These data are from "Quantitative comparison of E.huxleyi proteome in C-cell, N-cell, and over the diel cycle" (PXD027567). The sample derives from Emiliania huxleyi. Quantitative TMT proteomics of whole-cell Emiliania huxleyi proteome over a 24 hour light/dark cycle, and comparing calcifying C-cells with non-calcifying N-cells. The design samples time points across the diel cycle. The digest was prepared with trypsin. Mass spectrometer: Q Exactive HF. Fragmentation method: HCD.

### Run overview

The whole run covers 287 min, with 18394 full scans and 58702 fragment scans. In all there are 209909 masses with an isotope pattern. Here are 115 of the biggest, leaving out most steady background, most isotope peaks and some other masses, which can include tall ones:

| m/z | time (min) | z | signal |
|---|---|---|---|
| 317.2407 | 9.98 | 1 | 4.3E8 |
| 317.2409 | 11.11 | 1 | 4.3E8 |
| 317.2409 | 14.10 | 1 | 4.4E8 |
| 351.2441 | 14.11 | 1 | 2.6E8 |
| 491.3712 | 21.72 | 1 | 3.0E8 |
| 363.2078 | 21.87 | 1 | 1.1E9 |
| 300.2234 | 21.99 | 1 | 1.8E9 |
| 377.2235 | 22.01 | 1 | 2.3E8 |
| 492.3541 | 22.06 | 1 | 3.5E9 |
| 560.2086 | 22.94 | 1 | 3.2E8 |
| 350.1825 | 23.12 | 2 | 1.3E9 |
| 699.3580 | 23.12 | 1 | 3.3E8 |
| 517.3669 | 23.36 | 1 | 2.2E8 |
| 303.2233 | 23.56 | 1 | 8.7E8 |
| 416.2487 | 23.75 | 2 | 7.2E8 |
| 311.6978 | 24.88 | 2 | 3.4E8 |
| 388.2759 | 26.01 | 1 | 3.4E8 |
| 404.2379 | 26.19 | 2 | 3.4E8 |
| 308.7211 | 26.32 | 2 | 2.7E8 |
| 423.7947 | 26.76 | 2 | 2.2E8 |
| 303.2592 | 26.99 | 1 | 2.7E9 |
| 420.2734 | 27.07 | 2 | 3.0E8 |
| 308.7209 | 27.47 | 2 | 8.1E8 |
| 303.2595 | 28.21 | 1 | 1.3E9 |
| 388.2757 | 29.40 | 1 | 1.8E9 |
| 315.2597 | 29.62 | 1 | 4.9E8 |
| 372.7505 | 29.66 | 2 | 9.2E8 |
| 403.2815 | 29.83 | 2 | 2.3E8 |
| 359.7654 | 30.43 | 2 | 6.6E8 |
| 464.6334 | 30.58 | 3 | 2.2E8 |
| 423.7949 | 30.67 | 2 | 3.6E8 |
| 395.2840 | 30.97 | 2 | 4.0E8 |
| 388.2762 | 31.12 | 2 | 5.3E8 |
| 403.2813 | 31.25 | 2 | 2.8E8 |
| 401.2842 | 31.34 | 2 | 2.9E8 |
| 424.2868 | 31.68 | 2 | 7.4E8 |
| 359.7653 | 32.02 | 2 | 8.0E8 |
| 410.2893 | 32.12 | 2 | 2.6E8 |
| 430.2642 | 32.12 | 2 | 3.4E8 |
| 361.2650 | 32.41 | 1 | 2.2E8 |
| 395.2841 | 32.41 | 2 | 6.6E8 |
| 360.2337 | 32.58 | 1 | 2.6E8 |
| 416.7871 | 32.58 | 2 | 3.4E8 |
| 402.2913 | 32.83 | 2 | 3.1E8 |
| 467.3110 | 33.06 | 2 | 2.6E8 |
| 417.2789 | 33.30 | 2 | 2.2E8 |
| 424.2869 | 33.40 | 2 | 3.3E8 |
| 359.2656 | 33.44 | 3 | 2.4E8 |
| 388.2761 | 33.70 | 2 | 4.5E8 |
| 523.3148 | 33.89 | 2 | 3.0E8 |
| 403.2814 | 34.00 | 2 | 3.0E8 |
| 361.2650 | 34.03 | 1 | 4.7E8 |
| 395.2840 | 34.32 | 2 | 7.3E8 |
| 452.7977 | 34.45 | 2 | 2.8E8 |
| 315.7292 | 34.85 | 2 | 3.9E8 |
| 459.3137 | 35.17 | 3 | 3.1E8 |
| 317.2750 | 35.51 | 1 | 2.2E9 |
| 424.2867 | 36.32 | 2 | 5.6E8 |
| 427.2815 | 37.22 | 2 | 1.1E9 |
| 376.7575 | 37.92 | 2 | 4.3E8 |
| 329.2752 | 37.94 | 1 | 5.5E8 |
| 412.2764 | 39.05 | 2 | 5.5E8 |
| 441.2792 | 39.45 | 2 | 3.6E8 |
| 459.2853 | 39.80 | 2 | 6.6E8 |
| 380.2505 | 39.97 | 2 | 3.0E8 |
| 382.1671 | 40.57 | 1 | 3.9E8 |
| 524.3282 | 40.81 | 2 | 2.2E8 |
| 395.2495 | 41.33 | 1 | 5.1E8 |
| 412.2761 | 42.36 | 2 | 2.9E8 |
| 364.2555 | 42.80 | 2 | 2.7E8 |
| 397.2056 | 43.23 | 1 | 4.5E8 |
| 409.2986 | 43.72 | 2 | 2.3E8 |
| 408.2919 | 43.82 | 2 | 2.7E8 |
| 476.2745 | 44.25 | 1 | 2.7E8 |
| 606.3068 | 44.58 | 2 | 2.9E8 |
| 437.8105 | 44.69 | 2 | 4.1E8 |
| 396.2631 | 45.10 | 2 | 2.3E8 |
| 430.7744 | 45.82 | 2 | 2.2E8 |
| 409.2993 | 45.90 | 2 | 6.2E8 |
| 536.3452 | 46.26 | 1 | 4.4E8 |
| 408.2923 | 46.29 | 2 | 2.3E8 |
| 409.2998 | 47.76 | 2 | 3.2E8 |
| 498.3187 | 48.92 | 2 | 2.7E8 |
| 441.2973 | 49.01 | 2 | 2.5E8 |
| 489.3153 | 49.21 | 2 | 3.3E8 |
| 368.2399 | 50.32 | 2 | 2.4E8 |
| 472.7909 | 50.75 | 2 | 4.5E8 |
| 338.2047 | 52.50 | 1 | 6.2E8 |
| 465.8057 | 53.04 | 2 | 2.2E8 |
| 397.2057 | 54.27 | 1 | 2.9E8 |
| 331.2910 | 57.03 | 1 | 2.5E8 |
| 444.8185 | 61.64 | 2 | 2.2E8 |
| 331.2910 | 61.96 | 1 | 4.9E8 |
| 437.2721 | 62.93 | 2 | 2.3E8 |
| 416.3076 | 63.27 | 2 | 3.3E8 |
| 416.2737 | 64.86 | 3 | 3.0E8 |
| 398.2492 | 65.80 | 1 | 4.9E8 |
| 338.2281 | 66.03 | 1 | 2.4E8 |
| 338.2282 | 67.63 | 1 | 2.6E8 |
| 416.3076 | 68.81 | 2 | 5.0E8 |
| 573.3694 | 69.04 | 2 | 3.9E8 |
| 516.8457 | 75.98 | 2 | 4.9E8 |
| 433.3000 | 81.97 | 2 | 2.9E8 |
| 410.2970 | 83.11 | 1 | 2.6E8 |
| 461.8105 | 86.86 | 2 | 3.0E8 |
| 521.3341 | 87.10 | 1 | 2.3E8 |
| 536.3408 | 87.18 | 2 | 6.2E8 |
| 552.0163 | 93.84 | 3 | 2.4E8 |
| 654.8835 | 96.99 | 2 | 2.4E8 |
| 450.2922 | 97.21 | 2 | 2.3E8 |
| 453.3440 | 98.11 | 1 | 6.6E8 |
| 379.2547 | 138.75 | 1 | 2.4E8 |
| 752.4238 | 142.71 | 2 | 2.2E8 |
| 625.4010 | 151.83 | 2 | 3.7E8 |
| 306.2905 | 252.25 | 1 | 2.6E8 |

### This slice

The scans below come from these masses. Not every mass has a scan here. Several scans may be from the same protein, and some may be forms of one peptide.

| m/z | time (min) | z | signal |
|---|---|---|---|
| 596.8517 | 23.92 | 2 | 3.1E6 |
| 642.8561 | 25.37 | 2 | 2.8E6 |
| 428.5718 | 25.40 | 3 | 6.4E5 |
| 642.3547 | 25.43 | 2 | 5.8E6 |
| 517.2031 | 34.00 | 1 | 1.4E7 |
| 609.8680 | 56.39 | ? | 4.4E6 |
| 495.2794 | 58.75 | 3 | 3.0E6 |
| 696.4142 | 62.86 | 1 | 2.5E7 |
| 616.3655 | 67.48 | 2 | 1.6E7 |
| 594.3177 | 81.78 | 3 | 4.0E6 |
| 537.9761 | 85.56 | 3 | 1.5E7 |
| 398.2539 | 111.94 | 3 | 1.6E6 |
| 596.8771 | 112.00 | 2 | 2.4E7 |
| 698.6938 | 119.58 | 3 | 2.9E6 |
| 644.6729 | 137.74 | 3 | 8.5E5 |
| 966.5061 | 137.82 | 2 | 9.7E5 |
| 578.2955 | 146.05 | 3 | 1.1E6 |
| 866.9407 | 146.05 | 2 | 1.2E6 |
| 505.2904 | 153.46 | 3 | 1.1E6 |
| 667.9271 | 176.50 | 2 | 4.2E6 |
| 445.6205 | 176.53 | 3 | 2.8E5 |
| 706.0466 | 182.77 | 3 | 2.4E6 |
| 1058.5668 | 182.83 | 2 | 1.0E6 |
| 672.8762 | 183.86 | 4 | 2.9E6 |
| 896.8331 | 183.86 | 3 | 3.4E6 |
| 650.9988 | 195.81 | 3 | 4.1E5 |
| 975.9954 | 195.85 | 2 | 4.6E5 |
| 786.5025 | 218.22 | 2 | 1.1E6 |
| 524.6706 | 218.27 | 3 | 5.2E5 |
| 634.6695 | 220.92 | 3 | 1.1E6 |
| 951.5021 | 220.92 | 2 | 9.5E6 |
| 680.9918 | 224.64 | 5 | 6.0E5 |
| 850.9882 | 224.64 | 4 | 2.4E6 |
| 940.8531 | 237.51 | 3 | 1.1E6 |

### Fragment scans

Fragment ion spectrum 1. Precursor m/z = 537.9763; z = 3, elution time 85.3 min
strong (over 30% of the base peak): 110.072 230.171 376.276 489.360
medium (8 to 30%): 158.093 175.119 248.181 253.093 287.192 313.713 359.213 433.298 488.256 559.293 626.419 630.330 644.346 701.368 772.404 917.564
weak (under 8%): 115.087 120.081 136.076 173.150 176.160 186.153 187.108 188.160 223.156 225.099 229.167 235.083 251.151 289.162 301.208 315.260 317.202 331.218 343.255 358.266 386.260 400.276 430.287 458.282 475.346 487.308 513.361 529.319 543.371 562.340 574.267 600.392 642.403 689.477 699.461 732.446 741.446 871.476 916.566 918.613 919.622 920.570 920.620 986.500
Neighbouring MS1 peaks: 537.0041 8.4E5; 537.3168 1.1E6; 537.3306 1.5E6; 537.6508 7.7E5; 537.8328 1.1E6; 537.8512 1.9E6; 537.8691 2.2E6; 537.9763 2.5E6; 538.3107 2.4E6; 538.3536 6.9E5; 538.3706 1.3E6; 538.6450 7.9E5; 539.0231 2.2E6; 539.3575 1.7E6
Candidates:
* [TMT6plex]-EEAAAAVDHLK[TMT6plex] - 0.99
Labelled peaks:
- y1, 376.276
- y2, 489.360
- y3, 626.419
- y3++, 313.713
- y4, 741.446
- b1, 359.213
- b2, 488.256
- b3, 559.293
- b4, 630.330
- b5, 701.368
- b6, 772.404
- b7, 871.476
- b8, 986.500
- y1-H2O, 358.266
- a1, 331.218
- HL-CO internal, 223.156
- DH-CO internal, 225.099
- HL internal, 251.151
- DH internal, 253.093
- imm(H), 110.072
- whole tag, 230.171

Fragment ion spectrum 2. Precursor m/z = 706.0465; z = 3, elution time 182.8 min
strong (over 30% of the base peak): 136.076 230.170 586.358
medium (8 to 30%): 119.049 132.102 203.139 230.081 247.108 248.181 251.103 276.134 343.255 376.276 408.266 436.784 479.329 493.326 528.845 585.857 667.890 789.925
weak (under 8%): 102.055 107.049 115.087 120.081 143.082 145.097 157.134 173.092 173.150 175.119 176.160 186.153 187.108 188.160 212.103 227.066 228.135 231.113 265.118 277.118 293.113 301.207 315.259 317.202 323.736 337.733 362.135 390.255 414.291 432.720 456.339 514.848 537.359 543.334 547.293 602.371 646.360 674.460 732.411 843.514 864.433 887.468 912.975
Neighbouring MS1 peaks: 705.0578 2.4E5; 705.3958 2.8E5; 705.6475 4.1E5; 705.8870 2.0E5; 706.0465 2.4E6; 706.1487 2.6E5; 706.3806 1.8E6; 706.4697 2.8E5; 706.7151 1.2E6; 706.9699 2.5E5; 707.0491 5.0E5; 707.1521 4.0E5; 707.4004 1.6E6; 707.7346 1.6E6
Candidates:
* [TMT6plex]-SK[TMT6plex]PTLADYEDYTAAL - 0.99
Labelled peaks:
- y1, 132.102
- y2, 203.139
- b1, 317.202
- b2, 674.460
- b2++, 337.733
- b4++, 436.784
- b5++, 493.326
- b6++, 528.845
- b7++, 586.358
- b8++, 667.890
- b9++, 732.411
- b10++, 789.925
- b12-H2O++, 912.975
- AA-CO internal, 115.087
- AA internal, 143.082
- TA-CO internal, 145.097
- TA internal, 173.092
- YT-H2O internal, 247.108
- YT internal, 265.118
- YE internal, 293.113
- imm(E), 102.055
- imm(Y), 136.076
- whole tag, 230.170

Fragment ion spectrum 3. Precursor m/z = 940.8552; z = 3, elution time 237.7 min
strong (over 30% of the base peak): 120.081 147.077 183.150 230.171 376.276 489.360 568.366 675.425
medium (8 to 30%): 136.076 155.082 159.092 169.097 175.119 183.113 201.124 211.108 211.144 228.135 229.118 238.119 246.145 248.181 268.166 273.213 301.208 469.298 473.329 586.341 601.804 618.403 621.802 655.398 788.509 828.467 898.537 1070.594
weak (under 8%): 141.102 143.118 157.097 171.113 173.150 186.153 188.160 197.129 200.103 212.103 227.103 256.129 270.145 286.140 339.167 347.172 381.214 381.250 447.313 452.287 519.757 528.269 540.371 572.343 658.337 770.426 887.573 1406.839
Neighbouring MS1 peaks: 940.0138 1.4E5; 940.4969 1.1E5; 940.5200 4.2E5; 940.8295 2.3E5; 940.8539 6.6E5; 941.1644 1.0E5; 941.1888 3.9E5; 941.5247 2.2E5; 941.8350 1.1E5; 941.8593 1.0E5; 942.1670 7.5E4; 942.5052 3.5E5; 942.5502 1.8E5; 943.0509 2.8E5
Candidates:
* [TMT6plex]-APAVSDGNNFGVEVQAFVLGELK[TMT6plex] picked at isotope +1 - 0.99
Labelled peaks:
- y1, 376.276
- y2, 489.360
- y3, 618.403
- y4, 675.425
- y5, 788.509
- y6, 887.573
- b1, 301.208
- b3, 469.298
- b4, 568.366
- b5, 655.398
- b6, 770.426
- a1, 273.213
- a4, 540.371
- PAV internal, 268.166
- GVE internal, 286.140
- QAF internal, 347.172
- imm(F), 120.081
- whole tag, 230.171

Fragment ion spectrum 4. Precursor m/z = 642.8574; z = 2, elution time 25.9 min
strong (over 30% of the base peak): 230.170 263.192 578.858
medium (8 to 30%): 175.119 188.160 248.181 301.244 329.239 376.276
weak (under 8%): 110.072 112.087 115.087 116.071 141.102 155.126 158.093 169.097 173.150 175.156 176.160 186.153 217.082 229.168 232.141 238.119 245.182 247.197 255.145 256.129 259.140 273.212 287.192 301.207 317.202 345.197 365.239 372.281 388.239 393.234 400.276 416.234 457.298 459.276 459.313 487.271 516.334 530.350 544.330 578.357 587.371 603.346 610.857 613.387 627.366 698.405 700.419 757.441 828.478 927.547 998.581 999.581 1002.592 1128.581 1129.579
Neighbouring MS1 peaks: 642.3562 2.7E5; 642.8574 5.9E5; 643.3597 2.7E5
Candidates:
* [TMT6plex]-GEASGGGYK[TMT6plex] picked at isotope +1 - 0.30
Labelled peaks:
- y1, 376.276
- b1, 287.192
- b2, 416.234
- b3, 487.271
- a2, 388.239
- a3, 459.276
- whole tag, 230.170

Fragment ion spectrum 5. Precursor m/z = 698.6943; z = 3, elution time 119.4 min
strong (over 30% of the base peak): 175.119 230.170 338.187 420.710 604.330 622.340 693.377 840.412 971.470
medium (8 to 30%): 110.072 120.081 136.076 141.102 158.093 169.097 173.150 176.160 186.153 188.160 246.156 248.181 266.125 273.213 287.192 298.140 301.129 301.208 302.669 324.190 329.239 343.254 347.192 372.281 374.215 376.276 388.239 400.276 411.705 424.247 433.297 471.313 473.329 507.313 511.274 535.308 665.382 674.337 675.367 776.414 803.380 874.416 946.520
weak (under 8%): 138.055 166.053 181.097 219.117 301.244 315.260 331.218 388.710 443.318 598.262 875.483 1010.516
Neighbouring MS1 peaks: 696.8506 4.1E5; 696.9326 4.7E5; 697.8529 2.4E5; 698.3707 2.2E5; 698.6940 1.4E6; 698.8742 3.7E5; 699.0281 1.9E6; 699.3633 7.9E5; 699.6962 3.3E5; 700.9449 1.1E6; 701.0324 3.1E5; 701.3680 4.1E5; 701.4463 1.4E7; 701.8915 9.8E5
Candidates:
* [TMT6plex]-TGFSAM[Oxidation]VALPAEYHQAR - 0.99
Labelled peaks:
- y1, 175.119
- y2, 246.156
- y3, 374.215
- y4, 511.274
- y5, 674.337
- y6, 803.380
- y7, 874.416
- y8, 971.470
- b1, 331.218
- b2, 388.239
- b3, 535.308
- b4, 622.340
- b5, 693.377
- b6, 840.412
- b8, 1010.516
- y1-NH3, 158.093
- b4-H2O, 604.330
- b5-H2O, 675.367
- b6-CH4SO, 776.414
- b7-CH4SO, 875.483
- b8-CH4SO, 946.520
- a3, 507.313
- a5, 665.382
- PA-CO internal, 141.102
- PA internal, 169.097
- HQ internal, 266.125
- PAE internal, 298.140
- YH internal, 301.129
- PAEYH internal, 598.262
- imm(H), 110.072
- imm(F), 120.081
- imm(Y), 136.076
- whole tag, 230.170

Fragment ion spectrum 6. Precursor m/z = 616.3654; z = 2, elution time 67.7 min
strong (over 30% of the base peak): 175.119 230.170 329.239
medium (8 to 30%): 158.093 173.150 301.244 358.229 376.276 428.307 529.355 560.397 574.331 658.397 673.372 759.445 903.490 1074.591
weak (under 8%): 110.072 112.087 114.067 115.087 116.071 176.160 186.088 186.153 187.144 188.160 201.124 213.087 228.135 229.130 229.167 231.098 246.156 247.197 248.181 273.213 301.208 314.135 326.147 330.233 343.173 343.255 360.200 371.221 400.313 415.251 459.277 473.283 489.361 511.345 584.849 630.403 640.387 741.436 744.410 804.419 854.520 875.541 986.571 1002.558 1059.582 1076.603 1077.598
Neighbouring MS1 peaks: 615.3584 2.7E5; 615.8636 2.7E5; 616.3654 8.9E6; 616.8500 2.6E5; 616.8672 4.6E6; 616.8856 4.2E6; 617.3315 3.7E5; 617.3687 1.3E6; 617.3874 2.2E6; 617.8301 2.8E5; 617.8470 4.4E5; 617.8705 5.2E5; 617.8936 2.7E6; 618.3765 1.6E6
Candidates:
* [TMT6plex]-VVTETLNAR - 0.99
Labelled peaks:
- y1, 175.119
- y2, 246.156
- y3, 360.200
- y4, 473.283
- y5, 574.331
- y7, 804.419
- y8, 903.490
- b1, 329.239
- b2, 428.307
- b3, 529.355
- b4, 658.397
- b5, 759.445
- b7, 986.571
- y1-NH3, 158.093
- y2-NH3, 229.130
- y3-NH3, 343.173
- b3-H2O, 511.345
- b4-H2O, 640.387
- b5-H2O, 741.436
- b6-H2O, 854.520
- a1, 301.244
- a2, 400.313
- a4, 630.403
- NA internal, 186.088
- VT internal, 201.124
- TE-H2O internal, 213.087
- LN internal, 228.135
- TE internal, 231.098
- imm(R-NH3), 112.087
- whole tag, 230.170

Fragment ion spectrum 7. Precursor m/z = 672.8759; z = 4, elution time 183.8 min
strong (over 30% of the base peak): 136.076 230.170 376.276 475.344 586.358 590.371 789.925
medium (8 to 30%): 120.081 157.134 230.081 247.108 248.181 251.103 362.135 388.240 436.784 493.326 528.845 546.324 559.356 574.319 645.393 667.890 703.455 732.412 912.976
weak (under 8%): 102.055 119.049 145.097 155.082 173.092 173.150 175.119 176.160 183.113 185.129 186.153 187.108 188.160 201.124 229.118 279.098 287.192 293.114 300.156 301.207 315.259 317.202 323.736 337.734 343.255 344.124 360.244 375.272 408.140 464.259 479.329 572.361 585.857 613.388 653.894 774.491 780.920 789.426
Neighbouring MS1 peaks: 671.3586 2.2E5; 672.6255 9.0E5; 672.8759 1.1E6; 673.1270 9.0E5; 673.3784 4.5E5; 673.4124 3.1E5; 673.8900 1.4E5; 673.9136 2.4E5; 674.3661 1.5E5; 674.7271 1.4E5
Candidates:
* [TMT6plex]-SK[TMT6plex]PTLADYEDYTAALDVK[TMT6plex] picked at isotope +1 - 0.99
Labelled peaks:
- y1, 376.276
- y2, 475.344
- y3, 590.371
- y4, 703.455
- y5, 774.491
- b1, 317.202
- b2++, 337.734
- b4++, 436.784
- b5++, 493.326
- b6++, 528.845
- b7++, 586.358
- b8++, 667.890
- b9++, 732.412
- b10++, 789.925
- y3-H2O, 572.361
- y8-H2O++, 546.324
- b10-H2O++, 780.920
- b12-H2O++, 912.976
- TA-CO internal, 145.097
- TA-H2O internal, 155.082
- LA-CO internal, 157.134
- TA internal, 173.092
- LA internal, 185.129
- LD-CO internal, 201.124
- LD internal, 229.118
- DY-CO internal, 251.103
- DY internal, 279.098
- YE internal, 293.114
- LAD internal, 300.156
- DYE internal, 408.140
- imm(E), 102.055
- imm(Y), 136.076
- whole tag, 230.170

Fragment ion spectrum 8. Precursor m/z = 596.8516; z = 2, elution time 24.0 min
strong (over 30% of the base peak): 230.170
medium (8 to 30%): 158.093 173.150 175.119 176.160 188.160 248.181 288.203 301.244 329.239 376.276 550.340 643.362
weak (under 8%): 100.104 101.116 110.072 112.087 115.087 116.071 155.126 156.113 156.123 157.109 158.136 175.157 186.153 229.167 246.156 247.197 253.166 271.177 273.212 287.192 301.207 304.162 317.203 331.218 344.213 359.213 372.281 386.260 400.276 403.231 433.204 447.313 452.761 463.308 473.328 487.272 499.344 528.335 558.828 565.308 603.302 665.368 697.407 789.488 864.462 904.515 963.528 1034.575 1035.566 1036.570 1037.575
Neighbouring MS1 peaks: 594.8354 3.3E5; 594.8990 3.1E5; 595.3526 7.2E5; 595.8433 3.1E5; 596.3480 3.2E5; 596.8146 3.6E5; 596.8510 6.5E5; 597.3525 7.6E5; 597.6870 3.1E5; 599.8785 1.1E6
Candidates:
* [TMT6plex]-VAQDSSK[TMT6plex] - 0.85
Labelled peaks:
- y1, 376.276
- y2, 463.308
- y3, 550.340
- y4, 665.368
- y6, 864.462
- b1, 329.239
- b2, 400.276
- b3, 528.335
- b4, 643.362
- a1, 301.244
- a2, 372.281
- whole tag, 230.170

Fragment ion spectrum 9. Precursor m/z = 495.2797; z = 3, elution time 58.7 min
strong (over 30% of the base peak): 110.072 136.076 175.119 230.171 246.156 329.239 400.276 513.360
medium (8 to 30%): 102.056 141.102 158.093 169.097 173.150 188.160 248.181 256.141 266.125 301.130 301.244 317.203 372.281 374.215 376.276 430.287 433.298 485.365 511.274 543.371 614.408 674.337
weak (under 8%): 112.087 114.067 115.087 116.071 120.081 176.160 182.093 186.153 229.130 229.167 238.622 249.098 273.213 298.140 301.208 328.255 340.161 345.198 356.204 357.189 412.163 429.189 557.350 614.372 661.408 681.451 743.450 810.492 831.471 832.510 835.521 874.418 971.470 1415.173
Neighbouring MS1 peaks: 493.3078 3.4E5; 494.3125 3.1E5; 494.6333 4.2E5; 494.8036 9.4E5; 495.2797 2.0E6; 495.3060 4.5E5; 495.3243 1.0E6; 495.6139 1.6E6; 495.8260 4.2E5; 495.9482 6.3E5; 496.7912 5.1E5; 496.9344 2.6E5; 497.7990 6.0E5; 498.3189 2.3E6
Relative to scan 5, the neutral mass is about 610.24 Da lighter. Recurring here: scan 5's y1, y2, y3, y4, y5, y7 and y8. Moved by the same mass: that scan's b8 to 400.276 (b2 here).
Candidates:
* [TMT6plex]-VALPAEYHQAR - 0.99
Labelled peaks:
- y1, 175.119
- y2, 246.156
- y3, 374.215
- y4, 511.274
- y4++, 256.141
- y5, 674.337
- y7, 874.418
- y8, 971.470
- b1, 329.239
- b2, 400.276
- b3, 513.360
- b5, 681.451
- b6, 810.492
- y1-NH3, 158.093
- y2-NH3, 229.130
- y3-H2O, 356.204
- y3-NH3, 357.189
- a1, 301.244
- a2, 372.281
- a3, 485.365
- PA-CO internal, 141.102
- PA internal, 169.097
- HQ internal, 266.125
- PAE internal, 298.140
- YH internal, 301.130
- YHQ internal, 429.189
- imm(E), 102.056
- imm(H), 110.072
- imm(R-NH3), 112.087
- imm(Y), 136.076
- whole tag, 230.171

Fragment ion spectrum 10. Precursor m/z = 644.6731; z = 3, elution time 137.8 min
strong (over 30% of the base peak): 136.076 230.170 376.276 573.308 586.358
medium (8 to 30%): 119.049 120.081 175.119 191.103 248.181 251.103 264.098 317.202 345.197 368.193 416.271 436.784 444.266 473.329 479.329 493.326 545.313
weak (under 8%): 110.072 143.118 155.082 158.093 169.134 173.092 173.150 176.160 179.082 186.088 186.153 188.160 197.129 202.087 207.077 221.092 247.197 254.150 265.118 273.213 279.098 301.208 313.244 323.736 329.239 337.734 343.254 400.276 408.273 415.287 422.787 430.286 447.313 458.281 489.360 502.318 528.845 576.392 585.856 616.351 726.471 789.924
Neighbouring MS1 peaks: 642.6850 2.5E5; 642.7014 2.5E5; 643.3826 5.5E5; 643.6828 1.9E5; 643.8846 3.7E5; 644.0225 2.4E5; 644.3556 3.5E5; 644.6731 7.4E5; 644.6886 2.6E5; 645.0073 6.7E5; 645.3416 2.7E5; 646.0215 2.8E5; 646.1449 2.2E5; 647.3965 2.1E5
Compared with scan 2, this peptide measures about 184.12 Da lighter. Shared peaks include scan 2's b1, b2++, b4++, b5++, b6++, b7++ and b10++.
Candidates:
* [TMT6plex]-SK[TMT6plex]PTLADYEDYTA - 0.99
Labelled peaks:
- y2, 191.103
- b1, 317.202
- b2++, 337.734
- b4++, 436.784
- b5++, 493.326
- b6++, 528.845
- b7++, 586.358
- b10++, 789.924
- y2-H2O, 173.092
- imm(Y), 136.076
- whole tag, 230.170

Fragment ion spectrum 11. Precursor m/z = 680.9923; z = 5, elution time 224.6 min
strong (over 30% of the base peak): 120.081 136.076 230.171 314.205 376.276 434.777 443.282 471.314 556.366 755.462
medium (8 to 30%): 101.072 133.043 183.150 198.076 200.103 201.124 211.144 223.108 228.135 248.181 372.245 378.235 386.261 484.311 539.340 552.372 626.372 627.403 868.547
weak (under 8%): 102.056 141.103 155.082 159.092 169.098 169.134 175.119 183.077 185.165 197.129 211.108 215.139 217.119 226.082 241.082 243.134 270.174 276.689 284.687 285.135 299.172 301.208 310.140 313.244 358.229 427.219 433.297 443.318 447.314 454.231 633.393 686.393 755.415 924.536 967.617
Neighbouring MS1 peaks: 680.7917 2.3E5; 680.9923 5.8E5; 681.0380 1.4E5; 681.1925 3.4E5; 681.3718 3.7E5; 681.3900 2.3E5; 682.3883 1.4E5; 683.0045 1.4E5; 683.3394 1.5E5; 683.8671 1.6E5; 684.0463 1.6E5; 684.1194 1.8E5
Candidates:
* [TMT6plex]-AAALAQLVVQAC[Carbamidomethyl]PPK[TMT6plex]PLSELEESYK[TMT6plex] picked at isotope +1 - 0.99
Labelled peaks:
- y1, 376.276
- y2, 539.340
- y2++, 270.174
- y3, 626.372
- y4, 755.415
- b1, 301.208
- b2, 372.245
- b3, 443.282
- b4, 556.366
- b5, 627.403
- b6, 755.462
- b7, 868.547
- b8, 967.617
- PL-CO internal, 183.150
- AQ internal, 200.103
- LS internal, 201.124
- PL internal, 211.144
- EL-CO internal, 215.139
- VQ internal, 228.135
- EL internal, 243.134
- VQA internal, 299.172
- PLSE internal, 427.219
- PPK[TMT6plex] internal, 552.372
- imm(Q), 101.072
- imm(E), 102.056
- imm(C(cam)), 133.043
- imm(Y), 136.076
- whole tag, 230.171

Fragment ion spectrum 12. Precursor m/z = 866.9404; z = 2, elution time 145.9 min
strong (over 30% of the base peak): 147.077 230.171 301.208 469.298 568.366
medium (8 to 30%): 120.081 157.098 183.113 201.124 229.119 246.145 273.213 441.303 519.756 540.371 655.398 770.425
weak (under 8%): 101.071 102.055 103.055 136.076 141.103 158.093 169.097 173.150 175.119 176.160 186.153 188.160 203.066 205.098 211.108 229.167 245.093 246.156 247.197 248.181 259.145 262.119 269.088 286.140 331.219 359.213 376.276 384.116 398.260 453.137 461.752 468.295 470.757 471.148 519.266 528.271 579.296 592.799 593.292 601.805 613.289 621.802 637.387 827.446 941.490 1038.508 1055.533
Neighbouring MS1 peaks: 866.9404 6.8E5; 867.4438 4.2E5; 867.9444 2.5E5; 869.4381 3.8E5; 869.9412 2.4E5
Candidates:
* [TMT6plex]-APAVSDGNNFGVEVQ - 0.99
Labelled peaks:
- y1, 147.077
- y2, 246.145
- b1, 301.208
- b2, 398.260
- b3, 469.298
- b4, 568.366
- b5, 655.398
- b6, 770.425
- b7, 827.446
- b8, 941.490
- b9, 1055.533
- y2-NH3, 229.119
- b5-H2O, 637.387
- b9-NH3, 1038.508
- a1, 273.213
- a3, 441.303
- a4, 540.371
- PA-CO internal, 141.103
- GV internal, 157.098
- PA internal, 169.097
- SD internal, 203.066
- FG internal, 205.098
- NF internal, 262.119
- GVE internal, 286.140
- imm(Q), 101.071
- imm(E), 102.055
- imm(F), 120.081
- whole tag, 230.171

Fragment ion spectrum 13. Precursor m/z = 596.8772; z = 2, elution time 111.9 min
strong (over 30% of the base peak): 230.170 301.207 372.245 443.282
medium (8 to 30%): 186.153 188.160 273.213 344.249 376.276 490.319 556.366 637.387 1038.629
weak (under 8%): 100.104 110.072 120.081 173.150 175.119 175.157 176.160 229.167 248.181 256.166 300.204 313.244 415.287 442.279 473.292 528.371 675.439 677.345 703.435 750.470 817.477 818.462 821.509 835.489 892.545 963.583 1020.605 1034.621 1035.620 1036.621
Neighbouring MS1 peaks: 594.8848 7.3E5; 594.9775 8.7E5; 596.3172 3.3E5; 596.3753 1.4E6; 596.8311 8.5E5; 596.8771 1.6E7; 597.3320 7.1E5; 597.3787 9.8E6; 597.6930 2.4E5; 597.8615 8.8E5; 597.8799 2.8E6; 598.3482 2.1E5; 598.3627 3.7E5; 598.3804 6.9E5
Candidates:
* [TMT6plex]-AAALFNK[TMT6plex] - 0.99
Labelled peaks:
- y1, 376.276
- y2, 490.319
- y3, 637.387
- y4, 750.470
- y5, 821.509
- y6, 892.545
- b1, 301.207
- b2, 372.245
- b3, 443.282
- b4, 556.366
- b5, 703.435
- b6, 817.477
- y2-NH3, 473.292
- a1, 273.213
- a2, 344.249
- a3, 415.287
- a4, 528.371
- a5, 675.439
- AAL internal, 256.166
- imm(F), 120.081
- whole tag, 230.170

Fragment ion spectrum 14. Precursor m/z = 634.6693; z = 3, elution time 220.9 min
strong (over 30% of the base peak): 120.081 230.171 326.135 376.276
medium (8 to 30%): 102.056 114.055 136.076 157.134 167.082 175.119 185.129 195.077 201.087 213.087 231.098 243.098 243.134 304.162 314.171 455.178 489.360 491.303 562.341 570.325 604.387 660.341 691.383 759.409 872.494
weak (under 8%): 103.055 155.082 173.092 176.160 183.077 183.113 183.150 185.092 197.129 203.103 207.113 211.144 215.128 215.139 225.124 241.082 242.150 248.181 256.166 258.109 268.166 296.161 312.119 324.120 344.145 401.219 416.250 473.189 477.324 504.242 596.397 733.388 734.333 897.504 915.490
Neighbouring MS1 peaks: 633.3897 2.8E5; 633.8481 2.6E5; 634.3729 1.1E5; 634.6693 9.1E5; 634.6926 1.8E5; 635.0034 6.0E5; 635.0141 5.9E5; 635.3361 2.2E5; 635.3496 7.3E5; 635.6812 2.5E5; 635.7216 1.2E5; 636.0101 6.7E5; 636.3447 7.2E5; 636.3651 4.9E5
Candidates:
* [Acetyl]-AETELEALALQEADK[TMT6plex] - 0.99
Labelled peaks:
- y1, 376.276
- y2, 491.303
- y3, 562.341
- y4, 691.383
- b1, 114.055
- b2, 243.098
- b3, 344.145
- b4, 473.189
- y5-H2O++, 401.219
- b3-H2O, 326.135
- b4-H2O, 455.178
- ALA internal, 256.166
- LEA-H2O internal, 296.161
- LEA internal, 314.171
- imm(E), 102.056
- whole tag, 230.171
Looks chimeric with: [TMT6plex]-VSEDVLLALTEAEER [z=3] - y1 175.119, y2 304.162, y4 504.242, b4 660.341, y6 734.333, b5 759.409, b6 872.494

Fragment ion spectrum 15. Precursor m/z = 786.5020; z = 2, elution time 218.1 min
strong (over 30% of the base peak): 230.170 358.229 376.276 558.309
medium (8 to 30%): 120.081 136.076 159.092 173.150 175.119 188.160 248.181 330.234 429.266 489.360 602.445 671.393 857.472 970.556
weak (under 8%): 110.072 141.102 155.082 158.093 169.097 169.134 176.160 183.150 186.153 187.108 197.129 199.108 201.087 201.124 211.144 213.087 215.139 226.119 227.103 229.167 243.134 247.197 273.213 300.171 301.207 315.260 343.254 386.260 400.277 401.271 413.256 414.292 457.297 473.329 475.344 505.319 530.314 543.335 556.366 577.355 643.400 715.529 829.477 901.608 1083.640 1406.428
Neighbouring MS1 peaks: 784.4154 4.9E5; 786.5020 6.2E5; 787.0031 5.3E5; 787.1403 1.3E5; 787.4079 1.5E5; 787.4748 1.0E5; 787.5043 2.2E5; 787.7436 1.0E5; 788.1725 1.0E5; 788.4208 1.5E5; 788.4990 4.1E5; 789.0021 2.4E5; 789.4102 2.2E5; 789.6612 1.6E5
Candidates:
* [TMT6plex]-QAELWLILK[TMT6plex] - 0.99
Labelled peaks:
- y1, 376.276
- y2, 489.360
- y3, 602.445
- y4, 715.529
- y5, 901.608
- b1, 358.229
- b2, 429.266
- b3, 558.309
- b4, 671.393
- b5, 857.472
- b6, 970.556
- b7, 1083.640
- a1, 330.234
- a2, 401.271
- a3, 530.314
- a4, 643.400
- a5, 829.477
- AE internal, 201.087
- EL-CO internal, 215.139
- EL internal, 243.134
- LW internal, 300.171
- LWL internal, 413.256
- imm(W), 159.092
- whole tag, 230.170

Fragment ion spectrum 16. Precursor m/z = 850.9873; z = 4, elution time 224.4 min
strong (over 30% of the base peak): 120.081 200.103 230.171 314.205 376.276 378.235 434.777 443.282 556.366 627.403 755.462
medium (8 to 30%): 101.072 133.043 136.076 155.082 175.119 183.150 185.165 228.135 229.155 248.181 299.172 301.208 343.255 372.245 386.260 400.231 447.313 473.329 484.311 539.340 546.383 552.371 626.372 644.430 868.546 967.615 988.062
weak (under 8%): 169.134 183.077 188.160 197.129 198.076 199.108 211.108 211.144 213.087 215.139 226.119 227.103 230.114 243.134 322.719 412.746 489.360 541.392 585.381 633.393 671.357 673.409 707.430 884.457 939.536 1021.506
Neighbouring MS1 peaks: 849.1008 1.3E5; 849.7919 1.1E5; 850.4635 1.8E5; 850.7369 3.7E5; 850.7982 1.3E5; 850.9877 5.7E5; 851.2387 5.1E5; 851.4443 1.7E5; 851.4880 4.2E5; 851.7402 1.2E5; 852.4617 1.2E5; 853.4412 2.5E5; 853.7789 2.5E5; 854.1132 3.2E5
Candidates:
* [TMT6plex]-AAALAQLVVQAC[Carbamidomethyl]PPK[TMT6plex]PLSELEESYK[TMT6plex] picked at isotope +1 - 0.99
Labelled peaks:
- y1, 376.276
- y2, 539.340
- y3, 626.372
- y5, 884.457
- y12++, 939.536
- y13++, 988.062
- b1, 301.208
- b2, 372.245
- b3, 443.282
- b4, 556.366
- b5, 627.403
- b6, 755.462
- b7, 868.546
- b8, 967.615
- VQA internal, 299.172
- PPK[TMT6plex] internal, 552.371
- imm(Q), 101.072
- imm(C(cam)), 133.043
- imm(Y), 136.076
- whole tag, 230.171

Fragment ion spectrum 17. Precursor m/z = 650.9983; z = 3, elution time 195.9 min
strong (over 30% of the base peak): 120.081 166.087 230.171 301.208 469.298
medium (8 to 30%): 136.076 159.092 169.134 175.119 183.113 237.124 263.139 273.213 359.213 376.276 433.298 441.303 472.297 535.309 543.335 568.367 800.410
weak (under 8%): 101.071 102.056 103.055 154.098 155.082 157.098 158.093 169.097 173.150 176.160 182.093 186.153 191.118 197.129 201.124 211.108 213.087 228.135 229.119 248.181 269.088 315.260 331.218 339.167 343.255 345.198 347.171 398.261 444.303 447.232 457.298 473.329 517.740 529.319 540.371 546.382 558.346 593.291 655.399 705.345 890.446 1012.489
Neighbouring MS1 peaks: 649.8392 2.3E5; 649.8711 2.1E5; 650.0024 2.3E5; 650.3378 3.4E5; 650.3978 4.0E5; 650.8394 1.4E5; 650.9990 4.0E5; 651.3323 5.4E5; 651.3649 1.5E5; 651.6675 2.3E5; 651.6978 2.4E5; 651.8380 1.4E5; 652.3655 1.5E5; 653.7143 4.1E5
Relative to scan 12, the neutral mass is about 218.11 Da heavier. Recurring here: scan 12's b1, b2, b3, b4 and b5.
Candidates:
* [TMT6plex]-APAVSDGNNFGVEVQAF - 0.99
Labelled peaks:
- y1, 166.087
- y2, 237.124
- y5, 593.291
- b1, 301.208
- b2, 398.261
- b3, 469.298
- b4, 568.367
- b5, 655.399
- y3-H2O, 347.171
- a1, 273.213
- a3, 441.303
- a4, 540.371
- GV internal, 157.098
- PA internal, 169.097
- VE-CO internal, 201.124
- VE-H2O internal, 211.108
- VQ internal, 228.135
- VE internal, 229.119
- imm(Q), 101.071
- imm(E), 102.056
- imm(F), 120.081
- whole tag, 230.171

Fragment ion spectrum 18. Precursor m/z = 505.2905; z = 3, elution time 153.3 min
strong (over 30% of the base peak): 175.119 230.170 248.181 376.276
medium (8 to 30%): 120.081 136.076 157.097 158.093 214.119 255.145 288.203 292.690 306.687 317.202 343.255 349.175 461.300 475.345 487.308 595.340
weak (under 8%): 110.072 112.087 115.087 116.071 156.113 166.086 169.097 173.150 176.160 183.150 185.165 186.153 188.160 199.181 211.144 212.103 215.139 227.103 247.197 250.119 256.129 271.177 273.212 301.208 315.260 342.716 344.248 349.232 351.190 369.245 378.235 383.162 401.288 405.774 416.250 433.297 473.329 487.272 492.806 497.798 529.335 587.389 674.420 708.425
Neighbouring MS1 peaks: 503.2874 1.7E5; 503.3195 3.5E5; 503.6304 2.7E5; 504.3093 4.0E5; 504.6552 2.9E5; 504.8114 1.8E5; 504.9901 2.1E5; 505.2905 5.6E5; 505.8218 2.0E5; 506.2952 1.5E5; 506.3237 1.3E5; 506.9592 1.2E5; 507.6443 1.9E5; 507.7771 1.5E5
Candidates: unidentified

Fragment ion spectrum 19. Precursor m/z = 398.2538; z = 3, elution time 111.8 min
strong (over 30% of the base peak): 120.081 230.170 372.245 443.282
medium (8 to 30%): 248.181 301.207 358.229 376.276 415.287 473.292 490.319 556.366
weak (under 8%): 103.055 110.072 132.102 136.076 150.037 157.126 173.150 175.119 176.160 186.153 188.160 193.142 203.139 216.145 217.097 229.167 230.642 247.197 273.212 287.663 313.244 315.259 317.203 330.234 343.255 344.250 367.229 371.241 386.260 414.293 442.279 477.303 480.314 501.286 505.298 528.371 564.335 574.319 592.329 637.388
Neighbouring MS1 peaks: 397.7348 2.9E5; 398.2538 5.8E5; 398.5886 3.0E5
The same neutral mass as scan 13, at another charge and at about the same time. Recurring here: scan 13's b1, b2, b3, b4, y1, y2 and y3.
Candidates:
* [TMT6plex]-AAALFNK[TMT6plex] - 0.99
Labelled peaks:
- y1, 376.276
- y2, 490.319
- y3, 637.388
- b1, 301.207
- b2, 372.245
- b3, 443.282
- b4, 556.366
- y2-NH3, 473.292
- y4-NH3++, 367.229
- a1, 273.212
- a2, 344.250
- a3, 415.287
- a4, 528.371
- imm(F), 120.081
- whole tag, 230.170

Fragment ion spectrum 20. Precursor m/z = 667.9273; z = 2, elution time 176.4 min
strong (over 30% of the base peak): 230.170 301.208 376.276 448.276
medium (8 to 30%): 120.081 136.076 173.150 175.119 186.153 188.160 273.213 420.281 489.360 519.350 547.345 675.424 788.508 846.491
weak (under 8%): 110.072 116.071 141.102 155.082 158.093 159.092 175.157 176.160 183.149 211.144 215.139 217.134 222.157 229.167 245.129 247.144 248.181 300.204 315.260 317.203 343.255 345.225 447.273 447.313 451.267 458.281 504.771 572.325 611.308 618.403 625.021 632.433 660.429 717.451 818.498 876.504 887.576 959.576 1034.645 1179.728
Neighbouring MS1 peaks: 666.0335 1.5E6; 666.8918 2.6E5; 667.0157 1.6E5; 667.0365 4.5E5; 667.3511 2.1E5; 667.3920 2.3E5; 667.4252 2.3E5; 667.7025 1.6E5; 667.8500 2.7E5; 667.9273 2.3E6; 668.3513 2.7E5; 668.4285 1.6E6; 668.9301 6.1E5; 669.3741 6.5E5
Candidates:
* [TMT6plex]-AFVLGELK[TMT6plex] - 0.99
Labelled peaks:
- y1, 376.276
- y2, 489.360
- y3, 618.403
- y4, 675.424
- y5, 788.508
- y6, 887.576
- y7, 1034.645
- b1, 301.208
- b2, 448.276
- b3, 547.345
- b4, 660.429
- b5, 717.451
- b6, 846.491
- b7, 959.576
- a1, 273.213
- a2, 420.281
- a3, 519.350
- a4, 632.433
- a6, 818.498
- FV internal, 247.144
- imm(F), 120.081
- whole tag, 230.170

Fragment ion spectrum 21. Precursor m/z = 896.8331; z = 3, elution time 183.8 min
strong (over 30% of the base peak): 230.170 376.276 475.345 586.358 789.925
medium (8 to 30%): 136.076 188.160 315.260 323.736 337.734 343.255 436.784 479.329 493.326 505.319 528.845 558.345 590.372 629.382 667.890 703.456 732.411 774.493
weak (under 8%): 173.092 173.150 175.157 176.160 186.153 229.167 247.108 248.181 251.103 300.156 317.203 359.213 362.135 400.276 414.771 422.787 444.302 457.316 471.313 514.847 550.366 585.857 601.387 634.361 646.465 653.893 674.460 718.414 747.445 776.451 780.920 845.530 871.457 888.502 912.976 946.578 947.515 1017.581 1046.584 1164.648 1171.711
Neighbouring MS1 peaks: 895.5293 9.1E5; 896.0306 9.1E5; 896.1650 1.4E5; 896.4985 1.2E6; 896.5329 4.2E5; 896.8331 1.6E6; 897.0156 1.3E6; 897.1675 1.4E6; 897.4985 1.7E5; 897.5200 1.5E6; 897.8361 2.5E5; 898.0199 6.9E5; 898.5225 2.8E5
Candidates:
* [TMT6plex]-SK[TMT6plex]PTLADYEDYTAALDVK[TMT6plex] picked at isotope +1 - 0.99
Labelled peaks:
- y1, 376.276
- y2, 475.345
- y3, 590.372
- y4, 703.456
- y5, 774.493
- y6, 845.530
- y7, 946.578
- b1, 317.203
- b2, 674.460
- b2++, 337.734
- b4++, 436.784
- b5++, 493.326
- b6++, 528.845
- b7, 1171.711
- b7++, 586.358
- b8++, 667.890
- b9++, 732.411
- b10++, 789.925
- b11++, 871.457
- b10-H2O++, 780.920
- b12-H2O++, 912.976
- a2, 646.465
- TA internal, 173.092
- LAD internal, 300.156
- imm(Y), 136.076
- whole tag, 230.170

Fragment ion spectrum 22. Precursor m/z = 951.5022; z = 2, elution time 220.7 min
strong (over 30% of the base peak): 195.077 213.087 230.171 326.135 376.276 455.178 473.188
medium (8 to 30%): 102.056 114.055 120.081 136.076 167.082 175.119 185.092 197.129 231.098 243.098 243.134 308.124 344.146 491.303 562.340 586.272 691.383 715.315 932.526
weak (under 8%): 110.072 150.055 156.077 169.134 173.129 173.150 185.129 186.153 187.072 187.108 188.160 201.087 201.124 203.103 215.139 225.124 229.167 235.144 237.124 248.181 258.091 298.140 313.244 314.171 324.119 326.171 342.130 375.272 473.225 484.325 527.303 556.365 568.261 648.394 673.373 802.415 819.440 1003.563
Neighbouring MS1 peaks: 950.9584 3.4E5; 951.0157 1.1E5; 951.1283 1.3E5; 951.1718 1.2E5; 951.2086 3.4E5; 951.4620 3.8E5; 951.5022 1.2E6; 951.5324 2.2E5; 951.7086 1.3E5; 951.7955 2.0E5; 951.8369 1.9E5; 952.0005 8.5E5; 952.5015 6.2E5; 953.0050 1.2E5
The same neutral mass as scan 14, at another charge and at about the same time. Shared peaks include scan 14's b1, b2, b3, b4, y1, y2, y3 and y4.
Candidates:
* [Acetyl]-AETELEALALQEADK[TMT6plex] - 0.99
Labelled peaks:
- y1, 376.276
- y2, 491.303
- y3, 562.340
- y4, 691.383
- y5, 819.440
- y6, 932.526
- y7, 1003.563
- b1, 114.055
- b2, 243.098
- b3, 344.146
- b4, 473.188
- b5, 586.272
- b6, 715.315
- y4-H2O, 673.373
- y5-NH3, 802.415
- b3-H2O, 326.135
- b4-H2O, 455.178
- b5-H2O, 568.261
- AL internal, 185.129
- AD internal, 187.072
- EA internal, 201.087
- ET-CO internal, 203.103
- ET-H2O internal, 213.087
- EL-CO internal, 215.139
- EL-H2O internal, 225.124
- ET internal, 231.098
- EL internal, 243.134
- LEA internal, 314.171
- ETEL internal, 473.225
- imm(E), 102.056
- whole tag, 230.171

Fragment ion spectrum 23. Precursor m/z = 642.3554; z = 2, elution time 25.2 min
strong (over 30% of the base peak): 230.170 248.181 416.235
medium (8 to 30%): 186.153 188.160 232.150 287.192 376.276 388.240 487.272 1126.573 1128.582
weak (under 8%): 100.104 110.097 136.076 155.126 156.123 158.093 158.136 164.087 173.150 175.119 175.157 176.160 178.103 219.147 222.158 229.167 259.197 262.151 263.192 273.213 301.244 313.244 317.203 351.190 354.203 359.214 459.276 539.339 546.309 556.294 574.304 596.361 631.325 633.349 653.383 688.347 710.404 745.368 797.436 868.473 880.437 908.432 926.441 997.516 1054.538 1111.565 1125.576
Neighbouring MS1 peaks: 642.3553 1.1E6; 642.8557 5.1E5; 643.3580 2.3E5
Candidates:
* [TMT6plex]-GEASGGGYK[TMT6plex] - 0.99
Labelled peaks:
- y1, 376.276
- y2, 539.339
- y3, 596.361
- y4, 653.383
- y5, 710.404
- y6, 797.436
- y7, 868.473
- y8, 997.516
- b1, 287.192
- b2, 416.235
- b3, 487.272
- b4, 574.304
- b5, 631.325
- b6, 688.347
- b7, 745.368
- b8, 908.432
- b4-H2O, 556.294
- a1, 259.197
- a2, 388.240
- a3, 459.276
- a4, 546.309
- a8, 880.437
- precursor-H2O++, 633.349
- imm(Y), 136.076
- whole tag, 230.170

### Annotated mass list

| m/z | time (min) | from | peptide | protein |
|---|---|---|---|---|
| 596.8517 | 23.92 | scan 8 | [TMT6plex]-VAQDSSK[TMT6plex] | Proteasome activator PA28 C-terminal domain-containing protein (R1D1S8) |
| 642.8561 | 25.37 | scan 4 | [TMT6plex]-GEASGGGYK[TMT6plex] picked at isotope +1 (only a guess) | Proteasome activator PA28 C-terminal domain-containing protein (R1D1S8), if the peptide is right |
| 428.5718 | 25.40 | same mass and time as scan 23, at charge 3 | [TMT6plex]-GEASGGGYK[TMT6plex] | Proteasome activator PA28 C-terminal domain-containing protein (R1D1S8) |
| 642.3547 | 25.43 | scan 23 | [TMT6plex]-GEASGGGYK[TMT6plex] | Proteasome activator PA28 C-terminal domain-containing protein (R1D1S8) |
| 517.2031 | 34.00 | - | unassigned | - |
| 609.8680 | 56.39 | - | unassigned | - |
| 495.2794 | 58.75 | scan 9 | [TMT6plex]-VALPAEYHQAR | Proteasome activator PA28 C-terminal domain-containing protein (R1D1S8) |
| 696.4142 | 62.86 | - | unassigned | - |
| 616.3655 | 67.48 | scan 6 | [TMT6plex]-VVTETLNAR | Proteasome activator PA28 C-terminal domain-containing protein (R1D1S8) |
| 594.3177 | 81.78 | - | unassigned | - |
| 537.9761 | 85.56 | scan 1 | [TMT6plex]-EEAAAAVDHLK[TMT6plex] | Proteasome activator PA28 C-terminal domain-containing protein (R1D1S8) |
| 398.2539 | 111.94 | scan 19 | [TMT6plex]-AAALFNK[TMT6plex] | Proteasome activator PA28 C-terminal domain-containing protein (R1D1S8) |
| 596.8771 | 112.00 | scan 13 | [TMT6plex]-AAALFNK[TMT6plex] | Proteasome activator PA28 C-terminal domain-containing protein (R1D1S8) |
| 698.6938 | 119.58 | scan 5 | [TMT6plex]-TGFSAM[Oxidation]VALPAEYHQAR | Proteasome activator PA28 C-terminal domain-containing protein (R1D1S8) |
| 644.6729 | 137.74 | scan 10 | [TMT6plex]-SK[TMT6plex]PTLADYEDYTA | Proteasome activator PA28 C-terminal domain-containing protein (R1D1S8) |
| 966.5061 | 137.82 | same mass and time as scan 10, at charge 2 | [TMT6plex]-SK[TMT6plex]PTLADYEDYTA | Proteasome activator PA28 C-terminal domain-containing protein (R1D1S8) |
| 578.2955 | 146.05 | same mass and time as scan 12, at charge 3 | [TMT6plex]-APAVSDGNNFGVEVQ | Proteasome activator PA28 C-terminal domain-containing protein (R1D1S8) |
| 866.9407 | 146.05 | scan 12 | [TMT6plex]-APAVSDGNNFGVEVQ | Proteasome activator PA28 C-terminal domain-containing protein (R1D1S8) |
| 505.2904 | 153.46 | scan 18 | unassigned | - |
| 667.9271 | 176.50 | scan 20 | [TMT6plex]-AFVLGELK[TMT6plex] | Proteasome activator PA28 C-terminal domain-containing protein (R1D1S8) |
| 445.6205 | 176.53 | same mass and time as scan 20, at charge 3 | [TMT6plex]-AFVLGELK[TMT6plex] | Proteasome activator PA28 C-terminal domain-containing protein (R1D1S8) |
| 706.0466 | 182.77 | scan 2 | [TMT6plex]-SK[TMT6plex]PTLADYEDYTAAL | Proteasome activator PA28 C-terminal domain-containing protein (R1D1S8) |
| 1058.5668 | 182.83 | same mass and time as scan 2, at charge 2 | [TMT6plex]-SK[TMT6plex]PTLADYEDYTAAL | Proteasome activator PA28 C-terminal domain-containing protein (R1D1S8) |
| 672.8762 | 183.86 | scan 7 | [TMT6plex]-SK[TMT6plex]PTLADYEDYTAALDVK[TMT6plex] picked at isotope +1 | Proteasome activator PA28 C-terminal domain-containing protein (R1D1S8) |
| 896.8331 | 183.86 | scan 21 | [TMT6plex]-SK[TMT6plex]PTLADYEDYTAALDVK[TMT6plex] picked at isotope +1 | Proteasome activator PA28 C-terminal domain-containing protein (R1D1S8) |
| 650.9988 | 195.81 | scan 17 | [TMT6plex]-APAVSDGNNFGVEVQAF | Proteasome activator PA28 C-terminal domain-containing protein (R1D1S8) |
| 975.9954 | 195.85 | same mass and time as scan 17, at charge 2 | [TMT6plex]-APAVSDGNNFGVEVQAF | Proteasome activator PA28 C-terminal domain-containing protein (R1D1S8) |
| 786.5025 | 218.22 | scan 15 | [TMT6plex]-QAELWLILK[TMT6plex] | Proteasome activator PA28 C-terminal domain-containing protein (R1D1S8) |
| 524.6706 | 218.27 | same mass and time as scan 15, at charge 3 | [TMT6plex]-QAELWLILK[TMT6plex] | Proteasome activator PA28 C-terminal domain-containing protein (R1D1S8) |
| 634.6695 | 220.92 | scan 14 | [Acetyl]-AETELEALALQEADK[TMT6plex] | Proteasome activator PA28 C-terminal domain-containing protein (R1D1S8) |
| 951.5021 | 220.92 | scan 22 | [Acetyl]-AETELEALALQEADK[TMT6plex] | Proteasome activator PA28 C-terminal domain-containing protein (R1D1S8) |
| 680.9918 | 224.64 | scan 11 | [TMT6plex]-AAALAQLVVQAC[Carbamidomethyl]PPK[TMT6plex]PLSELEESYK[TMT6plex] picked at isotope +1 | Proteasome activator PA28 C-terminal domain-containing protein (R1D1S8) |
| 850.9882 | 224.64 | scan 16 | [TMT6plex]-AAALAQLVVQAC[Carbamidomethyl]PPK[TMT6plex]PLSELEESYK[TMT6plex] picked at isotope +1 | Proteasome activator PA28 C-terminal domain-containing protein (R1D1S8) |
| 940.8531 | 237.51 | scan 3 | [TMT6plex]-APAVSDGNNFGVEVQAFVLGELK[TMT6plex] picked at isotope +1 | Proteasome activator PA28 C-terminal domain-containing protein (R1D1S8) |

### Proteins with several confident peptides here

- Scans 1, 2, 3, 5, 6, 7, 8, 9, 10, 11, 12, 13, 14, 15, 16, 17, 19, 20, 21, 22 and 23: 17 peptides of Proteasome activator PA28 C-terminal domain-containing protein (EHUX00137_LOCUS31555, R1D1S8). These scans cover residues 2-50, 69-111, 115-131, 138-144, 181-198, 217-223 and 233-241 of its 247 residues. Scan 4 may belong here too.